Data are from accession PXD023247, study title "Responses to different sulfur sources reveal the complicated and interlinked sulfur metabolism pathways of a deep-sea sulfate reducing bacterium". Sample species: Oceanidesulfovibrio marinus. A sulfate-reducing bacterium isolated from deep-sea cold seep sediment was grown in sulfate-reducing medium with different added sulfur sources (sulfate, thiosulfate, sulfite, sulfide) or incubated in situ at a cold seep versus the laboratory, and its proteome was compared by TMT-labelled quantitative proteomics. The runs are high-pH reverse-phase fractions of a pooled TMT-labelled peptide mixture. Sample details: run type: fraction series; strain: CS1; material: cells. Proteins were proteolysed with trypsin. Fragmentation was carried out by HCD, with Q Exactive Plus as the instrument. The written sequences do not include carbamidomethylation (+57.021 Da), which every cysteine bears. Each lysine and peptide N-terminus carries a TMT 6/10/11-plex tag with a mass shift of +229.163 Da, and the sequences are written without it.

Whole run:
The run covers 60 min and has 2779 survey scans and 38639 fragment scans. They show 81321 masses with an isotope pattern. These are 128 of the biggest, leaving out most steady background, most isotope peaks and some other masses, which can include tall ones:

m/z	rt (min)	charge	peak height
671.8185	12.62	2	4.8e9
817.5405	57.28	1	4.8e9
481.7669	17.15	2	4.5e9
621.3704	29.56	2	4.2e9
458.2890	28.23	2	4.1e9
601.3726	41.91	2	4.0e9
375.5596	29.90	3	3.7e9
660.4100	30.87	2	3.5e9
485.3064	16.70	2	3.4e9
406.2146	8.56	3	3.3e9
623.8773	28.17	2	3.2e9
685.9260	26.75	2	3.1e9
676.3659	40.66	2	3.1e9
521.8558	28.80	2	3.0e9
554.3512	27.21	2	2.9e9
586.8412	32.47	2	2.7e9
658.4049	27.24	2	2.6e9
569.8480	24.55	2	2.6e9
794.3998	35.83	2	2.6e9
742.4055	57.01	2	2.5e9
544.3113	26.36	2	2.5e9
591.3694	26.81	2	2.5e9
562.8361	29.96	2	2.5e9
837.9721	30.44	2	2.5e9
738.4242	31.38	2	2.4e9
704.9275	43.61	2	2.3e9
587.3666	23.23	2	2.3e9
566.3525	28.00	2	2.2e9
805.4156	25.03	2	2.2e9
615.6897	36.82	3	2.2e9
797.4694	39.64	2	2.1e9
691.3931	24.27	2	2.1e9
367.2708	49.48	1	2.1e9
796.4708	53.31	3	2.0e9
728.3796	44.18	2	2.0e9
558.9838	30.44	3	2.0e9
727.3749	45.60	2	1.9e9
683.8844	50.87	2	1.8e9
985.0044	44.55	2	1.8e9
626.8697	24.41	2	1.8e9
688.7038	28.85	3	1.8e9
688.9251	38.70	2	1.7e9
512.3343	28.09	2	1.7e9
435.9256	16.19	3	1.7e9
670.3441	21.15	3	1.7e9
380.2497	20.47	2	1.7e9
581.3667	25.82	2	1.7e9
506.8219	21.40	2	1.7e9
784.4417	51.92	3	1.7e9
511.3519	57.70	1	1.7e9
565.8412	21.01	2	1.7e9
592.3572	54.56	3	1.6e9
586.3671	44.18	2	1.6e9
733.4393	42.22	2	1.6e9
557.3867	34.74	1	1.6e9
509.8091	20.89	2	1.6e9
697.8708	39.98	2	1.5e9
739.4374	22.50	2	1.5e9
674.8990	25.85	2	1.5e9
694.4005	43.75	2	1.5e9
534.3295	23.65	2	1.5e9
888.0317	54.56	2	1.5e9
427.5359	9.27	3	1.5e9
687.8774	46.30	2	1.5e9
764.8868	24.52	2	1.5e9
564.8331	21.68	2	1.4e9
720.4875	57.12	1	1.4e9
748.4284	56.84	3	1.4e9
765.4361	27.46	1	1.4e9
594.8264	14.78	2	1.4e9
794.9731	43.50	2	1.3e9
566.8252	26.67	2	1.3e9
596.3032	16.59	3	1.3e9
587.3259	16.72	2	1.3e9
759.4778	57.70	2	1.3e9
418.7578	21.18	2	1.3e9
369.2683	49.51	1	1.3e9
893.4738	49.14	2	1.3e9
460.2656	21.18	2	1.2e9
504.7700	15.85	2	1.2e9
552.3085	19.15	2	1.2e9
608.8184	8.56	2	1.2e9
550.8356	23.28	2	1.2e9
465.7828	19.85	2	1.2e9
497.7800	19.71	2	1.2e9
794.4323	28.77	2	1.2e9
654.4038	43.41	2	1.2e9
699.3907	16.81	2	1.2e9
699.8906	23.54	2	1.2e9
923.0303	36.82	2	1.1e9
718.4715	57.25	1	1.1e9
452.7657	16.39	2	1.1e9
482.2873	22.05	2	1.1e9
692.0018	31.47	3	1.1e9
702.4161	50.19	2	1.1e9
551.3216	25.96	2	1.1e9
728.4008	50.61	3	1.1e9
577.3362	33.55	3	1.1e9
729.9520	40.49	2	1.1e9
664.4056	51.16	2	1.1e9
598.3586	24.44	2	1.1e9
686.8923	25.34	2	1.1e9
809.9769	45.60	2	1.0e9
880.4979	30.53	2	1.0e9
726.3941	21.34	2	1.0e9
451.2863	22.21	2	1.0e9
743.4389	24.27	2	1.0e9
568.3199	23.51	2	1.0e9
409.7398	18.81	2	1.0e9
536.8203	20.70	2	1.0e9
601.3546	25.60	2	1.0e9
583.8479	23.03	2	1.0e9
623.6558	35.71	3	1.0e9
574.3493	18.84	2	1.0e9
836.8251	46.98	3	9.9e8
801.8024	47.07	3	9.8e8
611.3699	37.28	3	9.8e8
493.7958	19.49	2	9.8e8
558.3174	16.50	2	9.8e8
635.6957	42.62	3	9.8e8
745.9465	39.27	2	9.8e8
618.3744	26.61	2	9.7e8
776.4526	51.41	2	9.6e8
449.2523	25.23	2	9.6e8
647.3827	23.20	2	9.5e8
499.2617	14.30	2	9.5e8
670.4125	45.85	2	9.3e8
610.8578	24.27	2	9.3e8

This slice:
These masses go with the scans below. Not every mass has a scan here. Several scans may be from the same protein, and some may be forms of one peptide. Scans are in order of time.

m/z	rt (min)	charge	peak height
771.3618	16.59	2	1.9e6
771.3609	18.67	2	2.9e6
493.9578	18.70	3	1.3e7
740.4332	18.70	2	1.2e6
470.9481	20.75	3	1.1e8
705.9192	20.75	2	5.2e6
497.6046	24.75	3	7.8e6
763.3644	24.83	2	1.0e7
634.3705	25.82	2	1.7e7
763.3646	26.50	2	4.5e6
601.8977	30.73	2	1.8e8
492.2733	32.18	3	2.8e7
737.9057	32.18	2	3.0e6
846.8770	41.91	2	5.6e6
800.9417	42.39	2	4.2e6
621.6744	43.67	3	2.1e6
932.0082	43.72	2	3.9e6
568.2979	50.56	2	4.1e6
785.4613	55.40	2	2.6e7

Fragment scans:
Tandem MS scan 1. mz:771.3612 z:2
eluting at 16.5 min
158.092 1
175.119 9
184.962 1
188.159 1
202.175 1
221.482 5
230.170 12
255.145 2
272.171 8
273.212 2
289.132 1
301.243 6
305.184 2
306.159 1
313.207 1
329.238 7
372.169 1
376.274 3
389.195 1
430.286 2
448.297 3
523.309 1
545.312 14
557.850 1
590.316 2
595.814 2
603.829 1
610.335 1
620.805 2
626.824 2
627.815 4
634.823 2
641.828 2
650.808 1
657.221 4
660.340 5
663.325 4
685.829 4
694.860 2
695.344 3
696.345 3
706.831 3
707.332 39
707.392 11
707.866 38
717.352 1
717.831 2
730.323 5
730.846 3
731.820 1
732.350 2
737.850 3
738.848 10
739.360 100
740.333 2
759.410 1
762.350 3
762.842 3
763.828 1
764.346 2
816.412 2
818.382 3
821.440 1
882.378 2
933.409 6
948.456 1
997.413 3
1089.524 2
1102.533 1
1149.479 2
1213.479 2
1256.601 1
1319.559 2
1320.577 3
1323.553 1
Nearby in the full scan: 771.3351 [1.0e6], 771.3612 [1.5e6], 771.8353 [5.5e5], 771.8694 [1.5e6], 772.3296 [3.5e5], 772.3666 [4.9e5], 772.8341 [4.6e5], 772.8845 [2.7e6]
Likeliest peptide: VTN(+0.98)DVSNEM(+15.99)MR (98%)
From: DNA-directed RNA polymerase subunit beta' (rpoC, A0A6P1ZI03)
Interpreted peaks: 158.092 -> y1-17; 175.119 -> y1; 230.170 -> tag ion; 289.132 -> y2-17; 301.243 -> a1; 306.159 -> y2; 329.238 -> b1; 389.195 -> y3-64; 430.286 -> b2; 545.312 -> b3; 660.340 -> b4; 739.360 -> parent-64^2; 759.410 -> b5; 762.350 -> parent-18^2; 762.842 -> parent-17^2; 818.382 -> y7-64; 882.378 -> y7; 933.409 -> y8-64; 997.413 -> y8; 1089.524 -> b8; 1149.479 -> y10-64; 1213.479 -> y10

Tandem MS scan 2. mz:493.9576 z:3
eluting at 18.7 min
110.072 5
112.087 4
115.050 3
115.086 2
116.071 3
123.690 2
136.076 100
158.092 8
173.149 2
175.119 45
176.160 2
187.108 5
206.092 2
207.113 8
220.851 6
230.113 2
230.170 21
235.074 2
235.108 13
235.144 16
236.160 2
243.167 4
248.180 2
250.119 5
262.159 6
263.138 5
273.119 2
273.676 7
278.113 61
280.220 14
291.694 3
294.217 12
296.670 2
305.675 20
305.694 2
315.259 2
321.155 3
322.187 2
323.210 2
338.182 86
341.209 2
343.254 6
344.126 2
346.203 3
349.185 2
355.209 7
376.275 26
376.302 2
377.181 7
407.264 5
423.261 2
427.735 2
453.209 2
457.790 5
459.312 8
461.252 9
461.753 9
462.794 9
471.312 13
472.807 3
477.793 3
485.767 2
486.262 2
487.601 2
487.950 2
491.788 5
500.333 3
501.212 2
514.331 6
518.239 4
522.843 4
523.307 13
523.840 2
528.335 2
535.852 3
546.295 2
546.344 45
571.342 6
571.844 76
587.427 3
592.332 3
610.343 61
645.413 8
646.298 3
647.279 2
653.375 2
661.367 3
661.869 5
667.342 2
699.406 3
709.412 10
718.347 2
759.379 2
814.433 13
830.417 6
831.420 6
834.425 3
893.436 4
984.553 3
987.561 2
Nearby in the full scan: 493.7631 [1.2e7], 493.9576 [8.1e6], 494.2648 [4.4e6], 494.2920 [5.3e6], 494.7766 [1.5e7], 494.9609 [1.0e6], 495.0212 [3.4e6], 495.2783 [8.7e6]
Likeliest peptide: KPETIN(+0.98)YR (98%)
From: DNA-directed RNA polymerase subunit beta' (rpoC, A0A6P1ZI03)
Interpreted peaks: 112.087 -> imm R-17; 136.076 -> imm Y; 158.092 -> y1-17; 175.119 -> y1; 230.170 -> tag ion; 294.217 -> b1^2; 321.155 -> y2-17; 338.182 -> y2; 407.264 -> b3^2; 453.209 -> y3; 457.790 -> b4^2; 487.950 -> parent-18^3; 514.331 -> b5^2; 571.844 -> b6^2; 587.427 -> b1; 653.375 -> b7^2; 667.342 -> y5; 893.436 -> y7

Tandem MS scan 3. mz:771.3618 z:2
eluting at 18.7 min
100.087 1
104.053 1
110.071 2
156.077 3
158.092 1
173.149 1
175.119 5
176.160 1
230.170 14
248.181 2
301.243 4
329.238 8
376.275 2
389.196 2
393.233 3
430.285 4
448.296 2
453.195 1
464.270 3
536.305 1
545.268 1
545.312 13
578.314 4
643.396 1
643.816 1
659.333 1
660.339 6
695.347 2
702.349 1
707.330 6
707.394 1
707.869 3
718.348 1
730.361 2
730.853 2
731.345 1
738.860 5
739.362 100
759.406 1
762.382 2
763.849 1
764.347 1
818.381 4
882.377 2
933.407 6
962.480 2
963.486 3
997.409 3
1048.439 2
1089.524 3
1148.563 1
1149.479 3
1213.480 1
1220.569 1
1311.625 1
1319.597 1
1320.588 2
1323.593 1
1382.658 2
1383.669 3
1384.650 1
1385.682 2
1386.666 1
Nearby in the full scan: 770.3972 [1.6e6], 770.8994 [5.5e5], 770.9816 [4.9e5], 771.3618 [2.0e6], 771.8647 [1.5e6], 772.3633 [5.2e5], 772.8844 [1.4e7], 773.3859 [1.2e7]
The same precursor as scan 1, but 2 min later. A modification may sit on another residue here, which would move the fragments between the two sites. Shared peaks include that scan's b3, b4, b5, b8, y1, y7, y8 and y10.
Likeliest peptide: VTN(+0.98)DVSNEMM(+15.99)R (85%) or VTN(+0.98)DVSNEM(+15.99)MR (15%)
From: DNA-directed RNA polymerase subunit beta' (rpoC, A0A6P1ZI03)
Interpreted peaks under the best match: 104.053 -> imm M; 158.092 -> y1-17; 175.119 -> y1; 230.170 -> tag ion; 301.243 -> a1; 329.238 -> b1; 389.196 -> y3-64; 430.285 -> b2; 453.195 -> y3; 545.312 -> b3; 660.339 -> b4; 739.362 -> parent-64^2; 759.406 -> b5; 818.381 -> y7-64; 882.377 -> y7; 933.407 -> y8-64; 997.409 -> y8; 1048.439 -> y9-64; 1089.524 -> b8; 1149.479 -> y10-64; 1213.480 -> y10; 1220.569 -> b9

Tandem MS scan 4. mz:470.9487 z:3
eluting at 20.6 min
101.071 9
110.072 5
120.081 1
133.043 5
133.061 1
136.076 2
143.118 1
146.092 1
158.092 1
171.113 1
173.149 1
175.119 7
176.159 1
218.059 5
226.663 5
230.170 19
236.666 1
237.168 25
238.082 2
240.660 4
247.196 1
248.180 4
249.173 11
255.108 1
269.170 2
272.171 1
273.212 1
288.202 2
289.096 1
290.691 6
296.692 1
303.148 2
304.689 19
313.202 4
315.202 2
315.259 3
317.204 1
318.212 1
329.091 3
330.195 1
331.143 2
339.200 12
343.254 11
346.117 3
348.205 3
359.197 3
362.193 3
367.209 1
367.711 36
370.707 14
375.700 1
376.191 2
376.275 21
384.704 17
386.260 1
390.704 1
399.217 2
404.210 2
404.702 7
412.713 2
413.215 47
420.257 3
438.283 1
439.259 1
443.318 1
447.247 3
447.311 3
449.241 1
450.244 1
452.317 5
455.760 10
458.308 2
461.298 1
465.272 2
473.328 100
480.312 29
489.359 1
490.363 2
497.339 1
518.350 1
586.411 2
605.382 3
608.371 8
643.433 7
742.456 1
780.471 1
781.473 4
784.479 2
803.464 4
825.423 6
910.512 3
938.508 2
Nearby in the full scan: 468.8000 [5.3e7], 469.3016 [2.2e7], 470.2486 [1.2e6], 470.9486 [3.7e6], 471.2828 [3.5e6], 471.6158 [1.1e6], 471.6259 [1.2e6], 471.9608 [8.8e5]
Likeliest peptide: LHQCGLPK (99%)
From: DNA-directed RNA polymerase subunit beta' (rpoC, A0A6P1ZI03)
Interpreted peaks: 101.071 -> imm Q; 110.072 -> imm H; 133.043 -> imm C(cam); 143.118 -> int GL-28; 171.113 -> int GL; 218.059 -> int CG; 230.170 -> tag ion; 237.168 -> y2^2; 240.660 -> b2^2; 289.096 -> int QC; 304.689 -> b3^2; 315.259 -> a1; 331.143 -> int CGL; 343.254 -> b1; 346.117 -> int QCG; 375.700 -> b4-18^2; 376.191 -> b4-17^2; 376.275 -> y1; 384.704 -> b4^2; 404.210 -> b5-18^2; 404.702 -> b5-17^2; 413.215 -> b5^2; 452.317 -> a2; 465.272 -> parent-17^3; 473.328 -> y2; 480.312 -> b2; 586.411 -> y3; 608.371 -> b3; 643.433 -> y4; 803.464 -> y5; 825.423 -> b5; 910.512 -> a6; 938.508 -> b6

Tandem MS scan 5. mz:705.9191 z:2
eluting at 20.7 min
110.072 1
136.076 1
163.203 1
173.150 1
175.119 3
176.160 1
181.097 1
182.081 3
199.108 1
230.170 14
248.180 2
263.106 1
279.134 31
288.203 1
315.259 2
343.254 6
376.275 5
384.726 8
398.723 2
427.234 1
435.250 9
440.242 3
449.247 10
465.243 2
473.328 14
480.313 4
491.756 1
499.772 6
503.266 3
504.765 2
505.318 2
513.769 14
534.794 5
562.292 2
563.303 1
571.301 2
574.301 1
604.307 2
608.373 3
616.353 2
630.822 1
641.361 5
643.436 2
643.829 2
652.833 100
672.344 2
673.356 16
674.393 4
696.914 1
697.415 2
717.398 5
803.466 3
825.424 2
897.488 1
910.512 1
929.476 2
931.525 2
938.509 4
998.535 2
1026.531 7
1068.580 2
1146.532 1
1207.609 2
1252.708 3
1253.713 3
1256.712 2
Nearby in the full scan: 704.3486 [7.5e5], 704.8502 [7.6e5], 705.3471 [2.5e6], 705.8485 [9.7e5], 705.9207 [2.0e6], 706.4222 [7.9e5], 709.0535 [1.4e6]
The same neutral mass as scan 4, in a different charge state and at about the same time. Recurring here: scan 4's b2, b3, b5, b6, y1, y2, y4 and y5.
Likeliest peptide: LHQCGLPK (99%)
From: DNA-directed RNA polymerase subunit beta' (rpoC, A0A6P1ZI03)
Interpreted peaks: 110.072 -> imm H; 230.170 -> tag ion; 315.259 -> a1; 343.254 -> b1; 376.275 -> y1; 473.328 -> y2; 480.313 -> b2; 534.794 -> y7^2; 608.373 -> b3; 643.436 -> y4; 696.914 -> parent-18^2; 803.466 -> y5; 825.424 -> b5; 910.512 -> a6; 931.525 -> y6; 938.509 -> b6; 1068.580 -> y7

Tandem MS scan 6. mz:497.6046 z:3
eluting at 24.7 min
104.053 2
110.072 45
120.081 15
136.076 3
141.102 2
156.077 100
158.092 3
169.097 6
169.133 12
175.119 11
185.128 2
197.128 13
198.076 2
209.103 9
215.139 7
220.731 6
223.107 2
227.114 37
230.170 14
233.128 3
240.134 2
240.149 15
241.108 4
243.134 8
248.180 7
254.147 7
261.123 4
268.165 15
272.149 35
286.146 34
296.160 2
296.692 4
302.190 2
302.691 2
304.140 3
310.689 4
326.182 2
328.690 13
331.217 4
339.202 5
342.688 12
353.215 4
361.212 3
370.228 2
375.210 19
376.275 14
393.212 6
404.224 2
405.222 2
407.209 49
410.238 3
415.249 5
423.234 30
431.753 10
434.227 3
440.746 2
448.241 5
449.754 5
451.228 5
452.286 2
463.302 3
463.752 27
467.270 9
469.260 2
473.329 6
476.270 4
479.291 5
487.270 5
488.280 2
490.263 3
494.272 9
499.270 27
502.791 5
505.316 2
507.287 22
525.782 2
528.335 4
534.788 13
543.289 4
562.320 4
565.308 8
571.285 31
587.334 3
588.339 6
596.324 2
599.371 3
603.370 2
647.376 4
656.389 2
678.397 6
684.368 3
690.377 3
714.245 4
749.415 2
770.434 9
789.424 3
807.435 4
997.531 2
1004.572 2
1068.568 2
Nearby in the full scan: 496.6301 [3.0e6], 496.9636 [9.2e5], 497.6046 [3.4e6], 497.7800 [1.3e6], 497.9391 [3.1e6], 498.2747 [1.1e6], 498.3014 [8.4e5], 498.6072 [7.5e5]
Likeliest peptide: M(+15.99)GHIELAAPVAH (99%)
From: DNA-directed RNA polymerase subunit beta' (rpoC, A0A6P1ZI03)
Interpreted peaks: 104.053 -> imm M; 110.072 -> imm H; 141.102 -> int AP-28; 156.077 -> y1; 169.097 -> int AP; 169.133 -> int PV-28; 185.128 -> int LA; 197.128 -> int PV; 209.103 -> y2-18; 215.139 -> int IE-28; 227.114 -> y2; 230.170 -> tag ion; 240.134 -> int AAP; 243.134 -> int IE; 268.165 -> int APV; 286.146 -> b3^2; 326.182 -> y3; 339.202 -> int AAPV; 342.688 -> b4^2; 353.215 -> int LAAP; 370.228 -> b2-64; 404.224 -> y8^2; 405.222 -> y4-18; 407.209 -> b5^2; 423.234 -> y4; 434.227 -> b2; 463.752 -> b6^2; 476.270 -> parent-64^3; 490.263 -> b7-18^2; 494.272 -> y5; 499.270 -> b7^2; 507.287 -> b3-64; 525.782 -> b8-18^2; 534.788 -> b8^2; 543.289 -> a3; 565.308 -> y6; 571.285 -> b3; 678.397 -> y7; 684.368 -> b4; 749.415 -> b5-64; 789.424 -> y8-18; 807.435 -> y8; 997.531 -> b7; 1004.572 -> b8-64; 1068.568 -> b8

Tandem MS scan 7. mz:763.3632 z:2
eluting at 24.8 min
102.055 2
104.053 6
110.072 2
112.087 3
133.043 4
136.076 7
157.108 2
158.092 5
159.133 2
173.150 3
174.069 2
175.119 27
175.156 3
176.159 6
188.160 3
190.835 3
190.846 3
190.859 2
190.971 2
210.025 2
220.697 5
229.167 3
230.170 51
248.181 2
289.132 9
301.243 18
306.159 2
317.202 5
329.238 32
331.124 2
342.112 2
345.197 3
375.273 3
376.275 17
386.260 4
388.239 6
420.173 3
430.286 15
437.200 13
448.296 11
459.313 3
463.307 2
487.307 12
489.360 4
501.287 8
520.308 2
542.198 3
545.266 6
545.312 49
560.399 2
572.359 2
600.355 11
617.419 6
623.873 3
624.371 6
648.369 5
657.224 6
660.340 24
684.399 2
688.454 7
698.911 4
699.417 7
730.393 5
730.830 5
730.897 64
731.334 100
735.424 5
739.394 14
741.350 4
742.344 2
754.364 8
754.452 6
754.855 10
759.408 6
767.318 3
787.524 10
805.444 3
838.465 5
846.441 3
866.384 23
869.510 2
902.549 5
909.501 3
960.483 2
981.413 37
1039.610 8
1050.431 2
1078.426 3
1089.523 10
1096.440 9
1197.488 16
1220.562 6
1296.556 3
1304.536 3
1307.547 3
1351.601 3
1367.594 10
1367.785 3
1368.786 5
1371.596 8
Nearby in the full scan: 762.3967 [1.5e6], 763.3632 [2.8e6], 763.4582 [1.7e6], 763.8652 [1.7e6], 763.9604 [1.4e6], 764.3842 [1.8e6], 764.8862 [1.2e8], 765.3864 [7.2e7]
Relative to scan 1, the neutral mass is about 16.00 Da lighter. Recurring here: scan 1's b1, b2, b3, b4, b5, b8, y1 and y2. Shifted by that mass: that scan's y7 to 866.384, y8 to 981.413, y10 to 1197.488.
Likeliest peptide: VTN(+0.98)DVSNEMMR (99%)
From: DNA-directed RNA polymerase subunit beta' (rpoC, A0A6P1ZI03)
Interpreted peaks: 102.055 -> imm E; 104.053 -> imm M; 112.087 -> imm R-17; 157.108 -> y1-18; 158.092 -> y1-17; 175.119 -> y1; 230.170 -> tag ion; 289.132 -> y2-17; 301.243 -> a1; 306.159 -> y2; 329.238 -> b1; 331.124 -> int SNE; 420.173 -> y3-17; 430.286 -> b2; 437.200 -> y3; 545.312 -> b3; 660.340 -> b4; 754.364 -> parent-18^2; 754.855 -> parent-17^2; 759.408 -> b5; 767.318 -> y6; 846.441 -> b6; 866.384 -> y7; 960.483 -> b7; 981.413 -> y8; 1078.426 -> y9-18; 1089.523 -> b8; 1096.440 -> y9; 1197.488 -> y10; 1220.562 -> b9; 1351.601 -> b10

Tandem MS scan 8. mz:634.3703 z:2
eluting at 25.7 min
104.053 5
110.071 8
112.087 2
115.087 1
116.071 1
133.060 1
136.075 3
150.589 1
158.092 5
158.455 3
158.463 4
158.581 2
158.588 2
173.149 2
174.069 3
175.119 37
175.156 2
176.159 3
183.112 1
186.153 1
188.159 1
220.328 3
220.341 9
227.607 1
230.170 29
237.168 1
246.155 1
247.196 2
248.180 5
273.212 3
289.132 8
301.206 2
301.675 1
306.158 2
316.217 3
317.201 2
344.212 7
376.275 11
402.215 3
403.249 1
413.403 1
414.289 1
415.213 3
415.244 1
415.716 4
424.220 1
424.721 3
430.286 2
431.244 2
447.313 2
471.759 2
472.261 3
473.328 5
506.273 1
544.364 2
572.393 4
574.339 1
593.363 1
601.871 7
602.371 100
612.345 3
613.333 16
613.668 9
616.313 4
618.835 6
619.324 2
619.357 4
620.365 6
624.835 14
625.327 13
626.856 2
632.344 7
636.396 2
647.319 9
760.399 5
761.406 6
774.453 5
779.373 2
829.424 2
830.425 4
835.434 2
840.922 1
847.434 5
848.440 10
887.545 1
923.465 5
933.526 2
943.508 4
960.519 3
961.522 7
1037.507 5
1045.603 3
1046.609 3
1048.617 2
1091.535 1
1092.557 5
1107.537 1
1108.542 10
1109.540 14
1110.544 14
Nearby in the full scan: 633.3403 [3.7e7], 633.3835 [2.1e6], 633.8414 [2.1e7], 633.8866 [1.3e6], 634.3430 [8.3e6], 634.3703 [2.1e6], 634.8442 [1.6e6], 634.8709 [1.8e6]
Likeliest peptide: SLSDM(+15.99)IK (90%)
From: DNA-directed RNA polymerase subunit beta' (rpoC, A0A6P1ZI03)
Interpreted peaks: 104.053 -> imm M; 230.170 -> tag ion; 317.201 -> b1; 376.275 -> y1; 430.286 -> b2; 572.393 -> y3-64; 602.371 -> parent-64^2; 632.344 -> b4; 636.396 -> y3; 774.453 -> y5-64; 779.373 -> b5; 933.526 -> y6-18

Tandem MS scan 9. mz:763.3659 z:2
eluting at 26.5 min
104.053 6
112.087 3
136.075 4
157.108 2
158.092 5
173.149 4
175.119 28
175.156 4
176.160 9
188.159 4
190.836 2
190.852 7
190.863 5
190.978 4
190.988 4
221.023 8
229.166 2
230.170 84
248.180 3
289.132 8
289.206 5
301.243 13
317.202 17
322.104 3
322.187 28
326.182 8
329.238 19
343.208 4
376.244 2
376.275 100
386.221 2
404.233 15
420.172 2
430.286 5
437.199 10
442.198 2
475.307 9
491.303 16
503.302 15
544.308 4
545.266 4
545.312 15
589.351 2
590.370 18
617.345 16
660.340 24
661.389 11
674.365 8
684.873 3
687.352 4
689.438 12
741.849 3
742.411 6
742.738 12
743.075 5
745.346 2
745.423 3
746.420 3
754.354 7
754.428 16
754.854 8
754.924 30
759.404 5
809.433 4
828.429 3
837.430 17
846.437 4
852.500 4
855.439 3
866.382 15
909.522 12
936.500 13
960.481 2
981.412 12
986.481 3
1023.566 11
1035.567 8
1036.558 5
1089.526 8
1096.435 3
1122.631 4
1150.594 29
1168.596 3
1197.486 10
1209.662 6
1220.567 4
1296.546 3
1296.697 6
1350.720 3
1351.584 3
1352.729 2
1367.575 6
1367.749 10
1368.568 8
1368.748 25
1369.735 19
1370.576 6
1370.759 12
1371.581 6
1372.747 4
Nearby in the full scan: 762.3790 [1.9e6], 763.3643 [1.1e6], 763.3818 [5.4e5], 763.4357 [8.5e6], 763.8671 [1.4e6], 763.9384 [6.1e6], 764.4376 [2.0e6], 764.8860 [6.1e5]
The same precursor as scan 7, but 2 min later. The peaks in common include that scan's b8, b9, y1, y3, y7, y8, y9 and y10.
Likeliest peptide: VTN(+0.98)DVSNEMMR (99%)
From: DNA-directed RNA polymerase subunit beta' (rpoC, A0A6P1ZI03)
Interpreted peaks: 104.053 -> imm M; 112.087 -> imm R-17; 157.108 -> y1-18; 158.092 -> y1-17; 175.119 -> y1; 230.170 -> tag ion; 289.132 -> y2-17; 301.243 -> a1; 329.238 -> b1; 420.172 -> y3-17; 430.286 -> b2; 437.199 -> y3; 545.312 -> b3; 660.340 -> b4; 754.354 -> parent-18^2; 754.854 -> parent-17^2; 759.404 -> b5; 828.429 -> b6-18; 846.437 -> b6; 866.382 -> y7; 960.481 -> b7; 981.412 -> y8; 1089.526 -> b8; 1096.435 -> y9; 1197.486 -> y10; 1220.567 -> b9

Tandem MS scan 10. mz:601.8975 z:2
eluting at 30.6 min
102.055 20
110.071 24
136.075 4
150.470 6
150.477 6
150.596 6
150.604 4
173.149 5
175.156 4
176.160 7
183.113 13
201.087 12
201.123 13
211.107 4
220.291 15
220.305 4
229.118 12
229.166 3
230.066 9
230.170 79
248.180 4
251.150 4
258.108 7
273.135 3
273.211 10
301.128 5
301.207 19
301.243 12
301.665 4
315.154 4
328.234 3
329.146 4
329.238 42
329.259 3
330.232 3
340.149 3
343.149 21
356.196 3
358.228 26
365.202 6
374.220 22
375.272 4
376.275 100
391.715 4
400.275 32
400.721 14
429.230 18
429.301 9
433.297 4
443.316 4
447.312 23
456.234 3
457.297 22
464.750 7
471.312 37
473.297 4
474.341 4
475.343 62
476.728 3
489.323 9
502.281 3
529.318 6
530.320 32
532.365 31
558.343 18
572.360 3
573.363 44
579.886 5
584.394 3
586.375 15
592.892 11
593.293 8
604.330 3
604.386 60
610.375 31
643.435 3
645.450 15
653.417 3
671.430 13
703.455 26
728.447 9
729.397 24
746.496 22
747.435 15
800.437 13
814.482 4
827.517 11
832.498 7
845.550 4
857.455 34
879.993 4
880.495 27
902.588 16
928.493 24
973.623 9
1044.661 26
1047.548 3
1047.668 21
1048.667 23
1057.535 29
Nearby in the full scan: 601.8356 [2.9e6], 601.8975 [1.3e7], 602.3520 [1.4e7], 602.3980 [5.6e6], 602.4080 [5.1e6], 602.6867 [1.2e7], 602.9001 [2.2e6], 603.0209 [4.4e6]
Likeliest peptide: AGVTIGVK (99%)
From: DNA-directed RNA polymerase subunit beta' (rpoC, A0A6P1ZI03)
Interpreted peaks: 230.170 -> tag ion; 273.211 -> a1; 301.207 -> b1; 330.232 -> a2; 358.228 -> b2; 376.275 -> y1; 429.301 -> a3; 457.297 -> b3; 475.343 -> y2; 532.365 -> y3; 558.343 -> b4; 592.892 -> parent-18^2; 643.435 -> a5; 645.450 -> y4; 653.417 -> b5-18; 671.430 -> b5; 728.447 -> b6; 746.496 -> y5; 827.517 -> b7; 902.588 -> y7

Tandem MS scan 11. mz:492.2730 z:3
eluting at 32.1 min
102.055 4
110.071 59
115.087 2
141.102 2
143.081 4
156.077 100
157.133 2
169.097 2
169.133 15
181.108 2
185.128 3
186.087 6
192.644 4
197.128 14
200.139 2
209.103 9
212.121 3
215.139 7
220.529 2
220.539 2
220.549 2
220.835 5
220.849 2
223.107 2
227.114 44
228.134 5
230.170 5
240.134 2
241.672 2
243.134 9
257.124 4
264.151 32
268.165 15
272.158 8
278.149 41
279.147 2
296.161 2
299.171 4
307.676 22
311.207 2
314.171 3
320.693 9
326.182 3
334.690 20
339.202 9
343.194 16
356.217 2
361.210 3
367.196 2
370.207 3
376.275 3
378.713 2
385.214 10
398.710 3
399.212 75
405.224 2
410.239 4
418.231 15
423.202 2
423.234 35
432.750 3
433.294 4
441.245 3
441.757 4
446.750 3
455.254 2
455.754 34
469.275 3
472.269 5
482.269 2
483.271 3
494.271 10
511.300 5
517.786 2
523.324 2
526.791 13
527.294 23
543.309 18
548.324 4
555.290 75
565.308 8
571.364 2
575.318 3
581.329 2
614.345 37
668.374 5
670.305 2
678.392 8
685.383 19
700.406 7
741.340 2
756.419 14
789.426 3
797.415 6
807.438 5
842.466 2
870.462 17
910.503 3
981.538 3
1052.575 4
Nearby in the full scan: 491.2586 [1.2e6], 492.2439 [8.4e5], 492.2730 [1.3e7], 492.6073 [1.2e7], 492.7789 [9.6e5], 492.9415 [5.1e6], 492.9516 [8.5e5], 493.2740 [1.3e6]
Relative to scan 6, the neutral mass is about 15.99 Da lighter. The peaks in common include that scan's y1, y2, y3, y4, y5, y6, y7 and y8. Moved by the same mass, divided by the ion's charge: scan 6's b2 to 418.231, b3 to 555.290, b3^2 to 278.149, b4 to 668.374, b4^2 to 334.690.
Likeliest peptide: MGHIELAAPVAH (99%)
From: DNA-directed RNA polymerase subunit beta' (rpoC, A0A6P1ZI03)
Interpreted peaks: 102.055 -> imm E; 110.071 -> imm H; 115.087 -> int AA-28; 141.102 -> int AP-28; 143.081 -> int AA; 156.077 -> y1; 157.133 -> int LA-28; 169.097 -> int AP; 169.133 -> int PV-28; 185.128 -> int LA; 197.128 -> int PV; 209.103 -> y2-18; 212.121 -> y4^2; 215.139 -> int IE-28; 227.114 -> y2; 230.170 -> tag ion; 240.134 -> int AAP; 243.134 -> int IE; 268.165 -> int APV; 278.149 -> b3^2; 296.161 -> int ELA-18; 314.171 -> int ELA; 326.182 -> y3; 334.690 -> b4^2; 339.202 -> int AAPV; 356.217 -> int IEL; 361.210 -> b1; 399.212 -> b5^2; 405.224 -> y4-18; 418.231 -> b2; 423.234 -> y4; 446.750 -> b6-18^2; 455.754 -> b6^2; 482.269 -> b7-18^2; 494.271 -> y5; 517.786 -> b8-18^2; 526.791 -> b8^2; 527.294 -> a3; 555.290 -> b3; 565.308 -> y6; 575.318 -> b9^2; 668.374 -> b4; 678.392 -> y7; 789.426 -> y8-18; 797.415 -> b5; 807.438 -> y8; 910.503 -> b6; 981.538 -> b7; 1052.575 -> b8

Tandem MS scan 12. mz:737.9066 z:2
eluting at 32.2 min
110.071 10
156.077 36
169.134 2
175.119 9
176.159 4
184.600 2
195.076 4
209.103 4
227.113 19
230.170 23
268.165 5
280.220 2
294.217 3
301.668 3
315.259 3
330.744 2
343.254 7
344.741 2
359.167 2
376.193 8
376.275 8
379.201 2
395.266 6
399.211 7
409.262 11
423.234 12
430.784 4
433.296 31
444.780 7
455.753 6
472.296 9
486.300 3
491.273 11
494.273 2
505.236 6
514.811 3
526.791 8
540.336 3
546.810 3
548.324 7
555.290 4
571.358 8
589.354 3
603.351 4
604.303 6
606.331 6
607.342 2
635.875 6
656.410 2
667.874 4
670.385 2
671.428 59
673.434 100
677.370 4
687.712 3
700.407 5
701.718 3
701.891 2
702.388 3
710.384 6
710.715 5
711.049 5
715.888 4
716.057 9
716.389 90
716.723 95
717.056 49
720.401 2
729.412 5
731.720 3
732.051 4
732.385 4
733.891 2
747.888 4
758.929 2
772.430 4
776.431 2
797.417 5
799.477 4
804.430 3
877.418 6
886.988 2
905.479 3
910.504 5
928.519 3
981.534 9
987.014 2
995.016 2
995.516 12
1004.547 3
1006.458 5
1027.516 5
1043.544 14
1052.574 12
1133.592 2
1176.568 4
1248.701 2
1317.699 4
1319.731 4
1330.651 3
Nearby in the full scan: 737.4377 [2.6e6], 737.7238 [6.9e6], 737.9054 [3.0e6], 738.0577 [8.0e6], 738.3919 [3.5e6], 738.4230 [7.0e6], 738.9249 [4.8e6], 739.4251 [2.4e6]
Same neutral mass as scan 11, at another charge and at about the same time. The peaks in common include scan 11's b6^2, b7, b8, b8^2, y1, y2, y4 and y5.
Likeliest peptide: MGHIELAAPVAH (99%)
From: DNA-directed RNA polymerase subunit beta' (rpoC, A0A6P1ZI03)
Interpreted peaks: 110.071 -> imm H; 156.077 -> y1; 209.103 -> y2-18; 227.113 -> y2; 230.170 -> tag ion; 423.234 -> y4; 455.753 -> b6^2; 491.273 -> b7^2; 494.273 -> y5; 526.791 -> b8^2; 555.290 -> b3; 797.417 -> b5; 910.504 -> b6; 981.534 -> b7; 1052.574 -> b8; 1248.701 -> b10; 1319.731 -> b11

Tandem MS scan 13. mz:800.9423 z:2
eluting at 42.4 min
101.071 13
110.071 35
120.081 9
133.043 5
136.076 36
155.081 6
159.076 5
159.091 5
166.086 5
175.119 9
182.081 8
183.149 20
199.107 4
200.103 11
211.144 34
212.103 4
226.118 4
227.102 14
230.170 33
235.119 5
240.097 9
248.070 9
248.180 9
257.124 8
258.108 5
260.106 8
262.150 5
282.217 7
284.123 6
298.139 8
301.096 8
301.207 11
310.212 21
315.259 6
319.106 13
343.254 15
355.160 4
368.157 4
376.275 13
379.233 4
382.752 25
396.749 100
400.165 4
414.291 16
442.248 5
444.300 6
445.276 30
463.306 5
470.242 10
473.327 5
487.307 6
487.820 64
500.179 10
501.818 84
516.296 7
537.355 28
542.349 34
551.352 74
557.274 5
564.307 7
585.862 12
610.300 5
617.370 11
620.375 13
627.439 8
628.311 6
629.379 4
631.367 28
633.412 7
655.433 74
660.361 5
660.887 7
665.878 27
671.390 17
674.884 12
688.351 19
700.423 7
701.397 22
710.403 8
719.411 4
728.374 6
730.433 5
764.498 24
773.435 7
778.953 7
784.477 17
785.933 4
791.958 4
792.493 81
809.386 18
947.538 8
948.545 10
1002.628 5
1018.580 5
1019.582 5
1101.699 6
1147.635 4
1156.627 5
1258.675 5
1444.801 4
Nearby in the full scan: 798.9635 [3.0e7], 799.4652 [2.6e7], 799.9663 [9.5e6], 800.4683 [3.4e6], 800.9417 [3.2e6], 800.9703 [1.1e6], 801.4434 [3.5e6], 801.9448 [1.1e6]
Likeliest peptide: AIQLHPLVCSAY (99%)
From: DNA-directed RNA polymerase subunit beta' (rpoC, A0A6P1ZI03)
Interpreted peaks: 101.071 -> imm Q; 110.071 -> imm H; 133.043 -> imm C(cam); 136.076 -> imm Y; 159.076 -> int SA; 182.081 -> y1; 183.149 -> int PL-28; 211.144 -> int PL; 230.170 -> tag ion; 235.119 -> int HP; 248.070 -> int CS; 260.106 -> int VC; 301.096 -> int CSA-18; 301.207 -> b1; 310.212 -> int PLV; 319.106 -> int CSA; 414.291 -> b2; 445.276 -> b6^2; 470.242 -> int PLVC; 500.179 -> y4; 501.818 -> b7^2; 542.349 -> b3; 551.352 -> b8^2; 557.274 -> int PLVCS; 627.439 -> a4; 628.311 -> int PLVCSA; 631.367 -> b9^2; 655.433 -> b4; 665.878 -> b10-18^2; 674.884 -> b10^2; 701.397 -> b11-18^2; 710.403 -> b11^2; 764.498 -> a5; 792.493 -> b5; 809.386 -> y7; 1002.628 -> b7; 1101.699 -> b8

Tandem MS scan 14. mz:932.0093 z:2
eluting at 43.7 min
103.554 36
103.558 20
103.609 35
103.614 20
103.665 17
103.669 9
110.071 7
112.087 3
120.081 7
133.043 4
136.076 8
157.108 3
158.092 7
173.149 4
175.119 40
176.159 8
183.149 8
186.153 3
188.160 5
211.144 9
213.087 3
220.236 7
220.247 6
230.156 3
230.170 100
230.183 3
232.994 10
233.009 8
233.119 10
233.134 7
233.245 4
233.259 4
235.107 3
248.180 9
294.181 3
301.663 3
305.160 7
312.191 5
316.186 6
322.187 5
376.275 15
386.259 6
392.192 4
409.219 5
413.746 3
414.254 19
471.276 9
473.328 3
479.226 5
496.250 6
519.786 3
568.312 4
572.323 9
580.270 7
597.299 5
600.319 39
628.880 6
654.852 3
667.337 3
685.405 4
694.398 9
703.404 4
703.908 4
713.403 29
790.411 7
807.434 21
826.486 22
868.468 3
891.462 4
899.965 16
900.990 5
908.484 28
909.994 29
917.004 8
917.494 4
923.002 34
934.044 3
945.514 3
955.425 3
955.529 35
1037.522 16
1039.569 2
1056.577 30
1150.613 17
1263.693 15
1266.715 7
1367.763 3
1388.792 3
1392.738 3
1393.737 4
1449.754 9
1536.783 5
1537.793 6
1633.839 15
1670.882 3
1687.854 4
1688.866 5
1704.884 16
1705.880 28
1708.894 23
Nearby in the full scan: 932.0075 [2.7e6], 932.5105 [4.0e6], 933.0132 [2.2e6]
Likeliest peptide: PSGEIIETPITSSFR (99%)
From: DNA-directed RNA polymerase subunit beta' (rpoC, A0A6P1ZI03)
Interpreted peaks: 112.087 -> imm R-17; 120.081 -> imm F; 157.108 -> y1-18; 158.092 -> y1-17; 175.119 -> y1; 183.149 -> int PI-28; 211.144 -> int PI; 230.170 -> tag ion; 235.107 -> int SF; 294.181 -> int TPI-18; 305.160 -> y2-17; 312.191 -> int TPI; 322.187 -> y2; 386.259 -> a2; 392.192 -> y3-17; 409.219 -> y3; 414.254 -> b2; 471.276 -> b3; 479.226 -> y4-17; 496.250 -> y4; 572.323 -> a4; 580.270 -> y5-17; 597.299 -> y5; 600.319 -> b4; 685.405 -> a5; 713.403 -> b5; 790.411 -> y7-17; 807.434 -> y7; 826.486 -> b6; 891.462 -> y8-17; 908.484 -> y8; 923.002 -> parent-18^2; 955.529 -> b7; 1037.522 -> y9; 1056.577 -> b8; 1150.613 -> y10; 1263.693 -> y11; 1266.715 -> b10; 1367.763 -> b11; 1392.738 -> y12; 1393.737 -> y12 isotope; 1449.754 -> y13; 1536.783 -> y14; 1537.793 -> y14 isotope; 1670.882 -> b14-18

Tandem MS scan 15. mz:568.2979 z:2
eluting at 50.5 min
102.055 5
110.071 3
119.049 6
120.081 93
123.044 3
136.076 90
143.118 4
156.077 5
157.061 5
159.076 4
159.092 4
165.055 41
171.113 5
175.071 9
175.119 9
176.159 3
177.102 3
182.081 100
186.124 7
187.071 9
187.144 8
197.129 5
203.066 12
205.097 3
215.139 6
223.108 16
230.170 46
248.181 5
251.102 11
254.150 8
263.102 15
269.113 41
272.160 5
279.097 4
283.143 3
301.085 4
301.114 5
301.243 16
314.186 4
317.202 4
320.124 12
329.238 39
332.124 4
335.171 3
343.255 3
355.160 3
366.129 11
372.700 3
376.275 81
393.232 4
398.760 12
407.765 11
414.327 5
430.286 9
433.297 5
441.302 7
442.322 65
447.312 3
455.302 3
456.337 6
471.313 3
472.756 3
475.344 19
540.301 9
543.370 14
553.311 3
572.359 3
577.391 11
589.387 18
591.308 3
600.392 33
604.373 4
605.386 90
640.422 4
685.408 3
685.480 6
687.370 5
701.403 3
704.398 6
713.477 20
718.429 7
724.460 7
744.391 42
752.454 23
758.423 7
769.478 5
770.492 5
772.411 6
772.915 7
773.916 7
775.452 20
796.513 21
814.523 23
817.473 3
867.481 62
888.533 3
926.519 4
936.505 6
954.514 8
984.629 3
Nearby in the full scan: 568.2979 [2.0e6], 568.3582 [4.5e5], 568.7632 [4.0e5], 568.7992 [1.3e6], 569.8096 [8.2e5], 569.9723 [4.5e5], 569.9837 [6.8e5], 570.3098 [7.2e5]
Likeliest peptide: VLYFDSY (98%)
From: DNA-directed RNA polymerase subunit beta' (rpoC, A0A6P1ZI03)
Interpreted peaks: 120.081 -> imm F; 136.076 -> imm Y; 175.071 -> int DS-28; 182.081 -> y1; 203.066 -> int DS; 230.170 -> tag ion; 251.102 -> y2-18; 263.102 -> int FD; 269.113 -> y2; 301.243 -> a1; 329.238 -> b1; 366.129 -> y3-18; 414.327 -> a2; 442.322 -> b2; 577.391 -> a3; 605.386 -> b3; 724.460 -> a4; 752.454 -> b4; 867.481 -> b5; 926.519 -> a6; 936.505 -> b6-18; 954.514 -> b6

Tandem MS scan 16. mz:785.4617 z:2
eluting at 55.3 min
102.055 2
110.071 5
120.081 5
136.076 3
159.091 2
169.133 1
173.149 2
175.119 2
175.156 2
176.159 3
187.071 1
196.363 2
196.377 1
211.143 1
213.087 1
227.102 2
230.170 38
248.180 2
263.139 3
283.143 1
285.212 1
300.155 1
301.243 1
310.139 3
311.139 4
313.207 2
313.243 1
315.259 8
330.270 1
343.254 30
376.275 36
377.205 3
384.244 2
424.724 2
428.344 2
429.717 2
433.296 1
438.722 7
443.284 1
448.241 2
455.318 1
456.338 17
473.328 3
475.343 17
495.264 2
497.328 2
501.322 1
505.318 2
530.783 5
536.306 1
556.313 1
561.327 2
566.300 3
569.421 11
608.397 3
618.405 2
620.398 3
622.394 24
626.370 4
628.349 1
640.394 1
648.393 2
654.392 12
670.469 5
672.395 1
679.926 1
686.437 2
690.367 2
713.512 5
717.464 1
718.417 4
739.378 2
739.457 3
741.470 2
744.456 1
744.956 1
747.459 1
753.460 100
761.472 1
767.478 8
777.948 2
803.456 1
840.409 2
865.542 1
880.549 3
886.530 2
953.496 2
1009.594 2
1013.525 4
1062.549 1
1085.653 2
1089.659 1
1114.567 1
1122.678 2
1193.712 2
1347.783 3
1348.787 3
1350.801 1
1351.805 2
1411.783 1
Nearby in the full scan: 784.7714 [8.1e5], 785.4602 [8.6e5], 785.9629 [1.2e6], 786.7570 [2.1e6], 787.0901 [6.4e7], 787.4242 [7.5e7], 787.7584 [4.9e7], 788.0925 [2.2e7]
Likeliest peptide: M(+15.99)ALELFKPF (80%)
From: DNA-directed RNA polymerase subunit beta' (rpoC, A0A6P1ZI03), if the peptide is right
Interpreted peaks: 102.055 -> imm E; 120.081 -> imm F; 230.170 -> tag ion; 263.139 -> y2; 377.205 -> b1; 384.244 -> b2-64; 448.241 -> b2; 497.328 -> b3-64; 561.327 -> b3; 620.398 -> y3; 626.370 -> b4-64; 654.392 -> b7^2; 690.367 -> b4; 739.457 -> b5-64; 753.460 -> parent-64^2; 803.456 -> b5; 880.549 -> y5; 1009.594 -> y6; 1122.678 -> y7; 1193.712 -> y8

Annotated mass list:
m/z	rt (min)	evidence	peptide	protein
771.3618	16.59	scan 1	VTN(+0.98)DVSNEM(+15.99)MR	rpoC
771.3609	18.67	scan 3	VTN(+0.98)DVSNEMM(+15.99)R (site uncertain)	rpoC
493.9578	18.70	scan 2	KPETIN(+0.98)YR	rpoC
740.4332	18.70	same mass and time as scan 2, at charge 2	KPETIN(+0.98)YR	rpoC
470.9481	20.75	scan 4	LHQCGLPK	rpoC
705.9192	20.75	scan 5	LHQCGLPK	rpoC
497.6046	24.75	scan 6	M(+15.99)GHIELAAPVAH	rpoC
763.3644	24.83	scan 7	VTN(+0.98)DVSNEMMR	rpoC
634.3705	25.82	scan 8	SLSDM(+15.99)IK	rpoC
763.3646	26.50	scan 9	VTN(+0.98)DVSNEMMR	rpoC
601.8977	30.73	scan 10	AGVTIGVK	rpoC
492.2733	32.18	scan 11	MGHIELAAPVAH	rpoC
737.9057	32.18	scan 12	MGHIELAAPVAH	rpoC
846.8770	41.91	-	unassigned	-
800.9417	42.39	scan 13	AIQLHPLVCSAY	rpoC
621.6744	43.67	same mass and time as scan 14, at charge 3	PSGEIIETPITSSFR	rpoC
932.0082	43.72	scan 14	PSGEIIETPITSSFR	rpoC
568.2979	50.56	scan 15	VLYFDSY	rpoC
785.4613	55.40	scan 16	M(+15.99)ALELFKPF (uncertain)	rpoC, if the peptide is right

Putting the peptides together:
- Scans 1, 2, 3, 4, 5, 6, 7, 8, 9, 10, 11, 12, 13, 14 and 15: 9 peptides of DNA-directed RNA polymerase subunit beta' (rpoC, A0A6P1ZI03). These scans cover residues 45-52, 107-118, 143-149, 332-338, 369-376, 452-463, 628-635, 682-692 and 744-758 of its 1384 residues. Scan 16 may belong here too.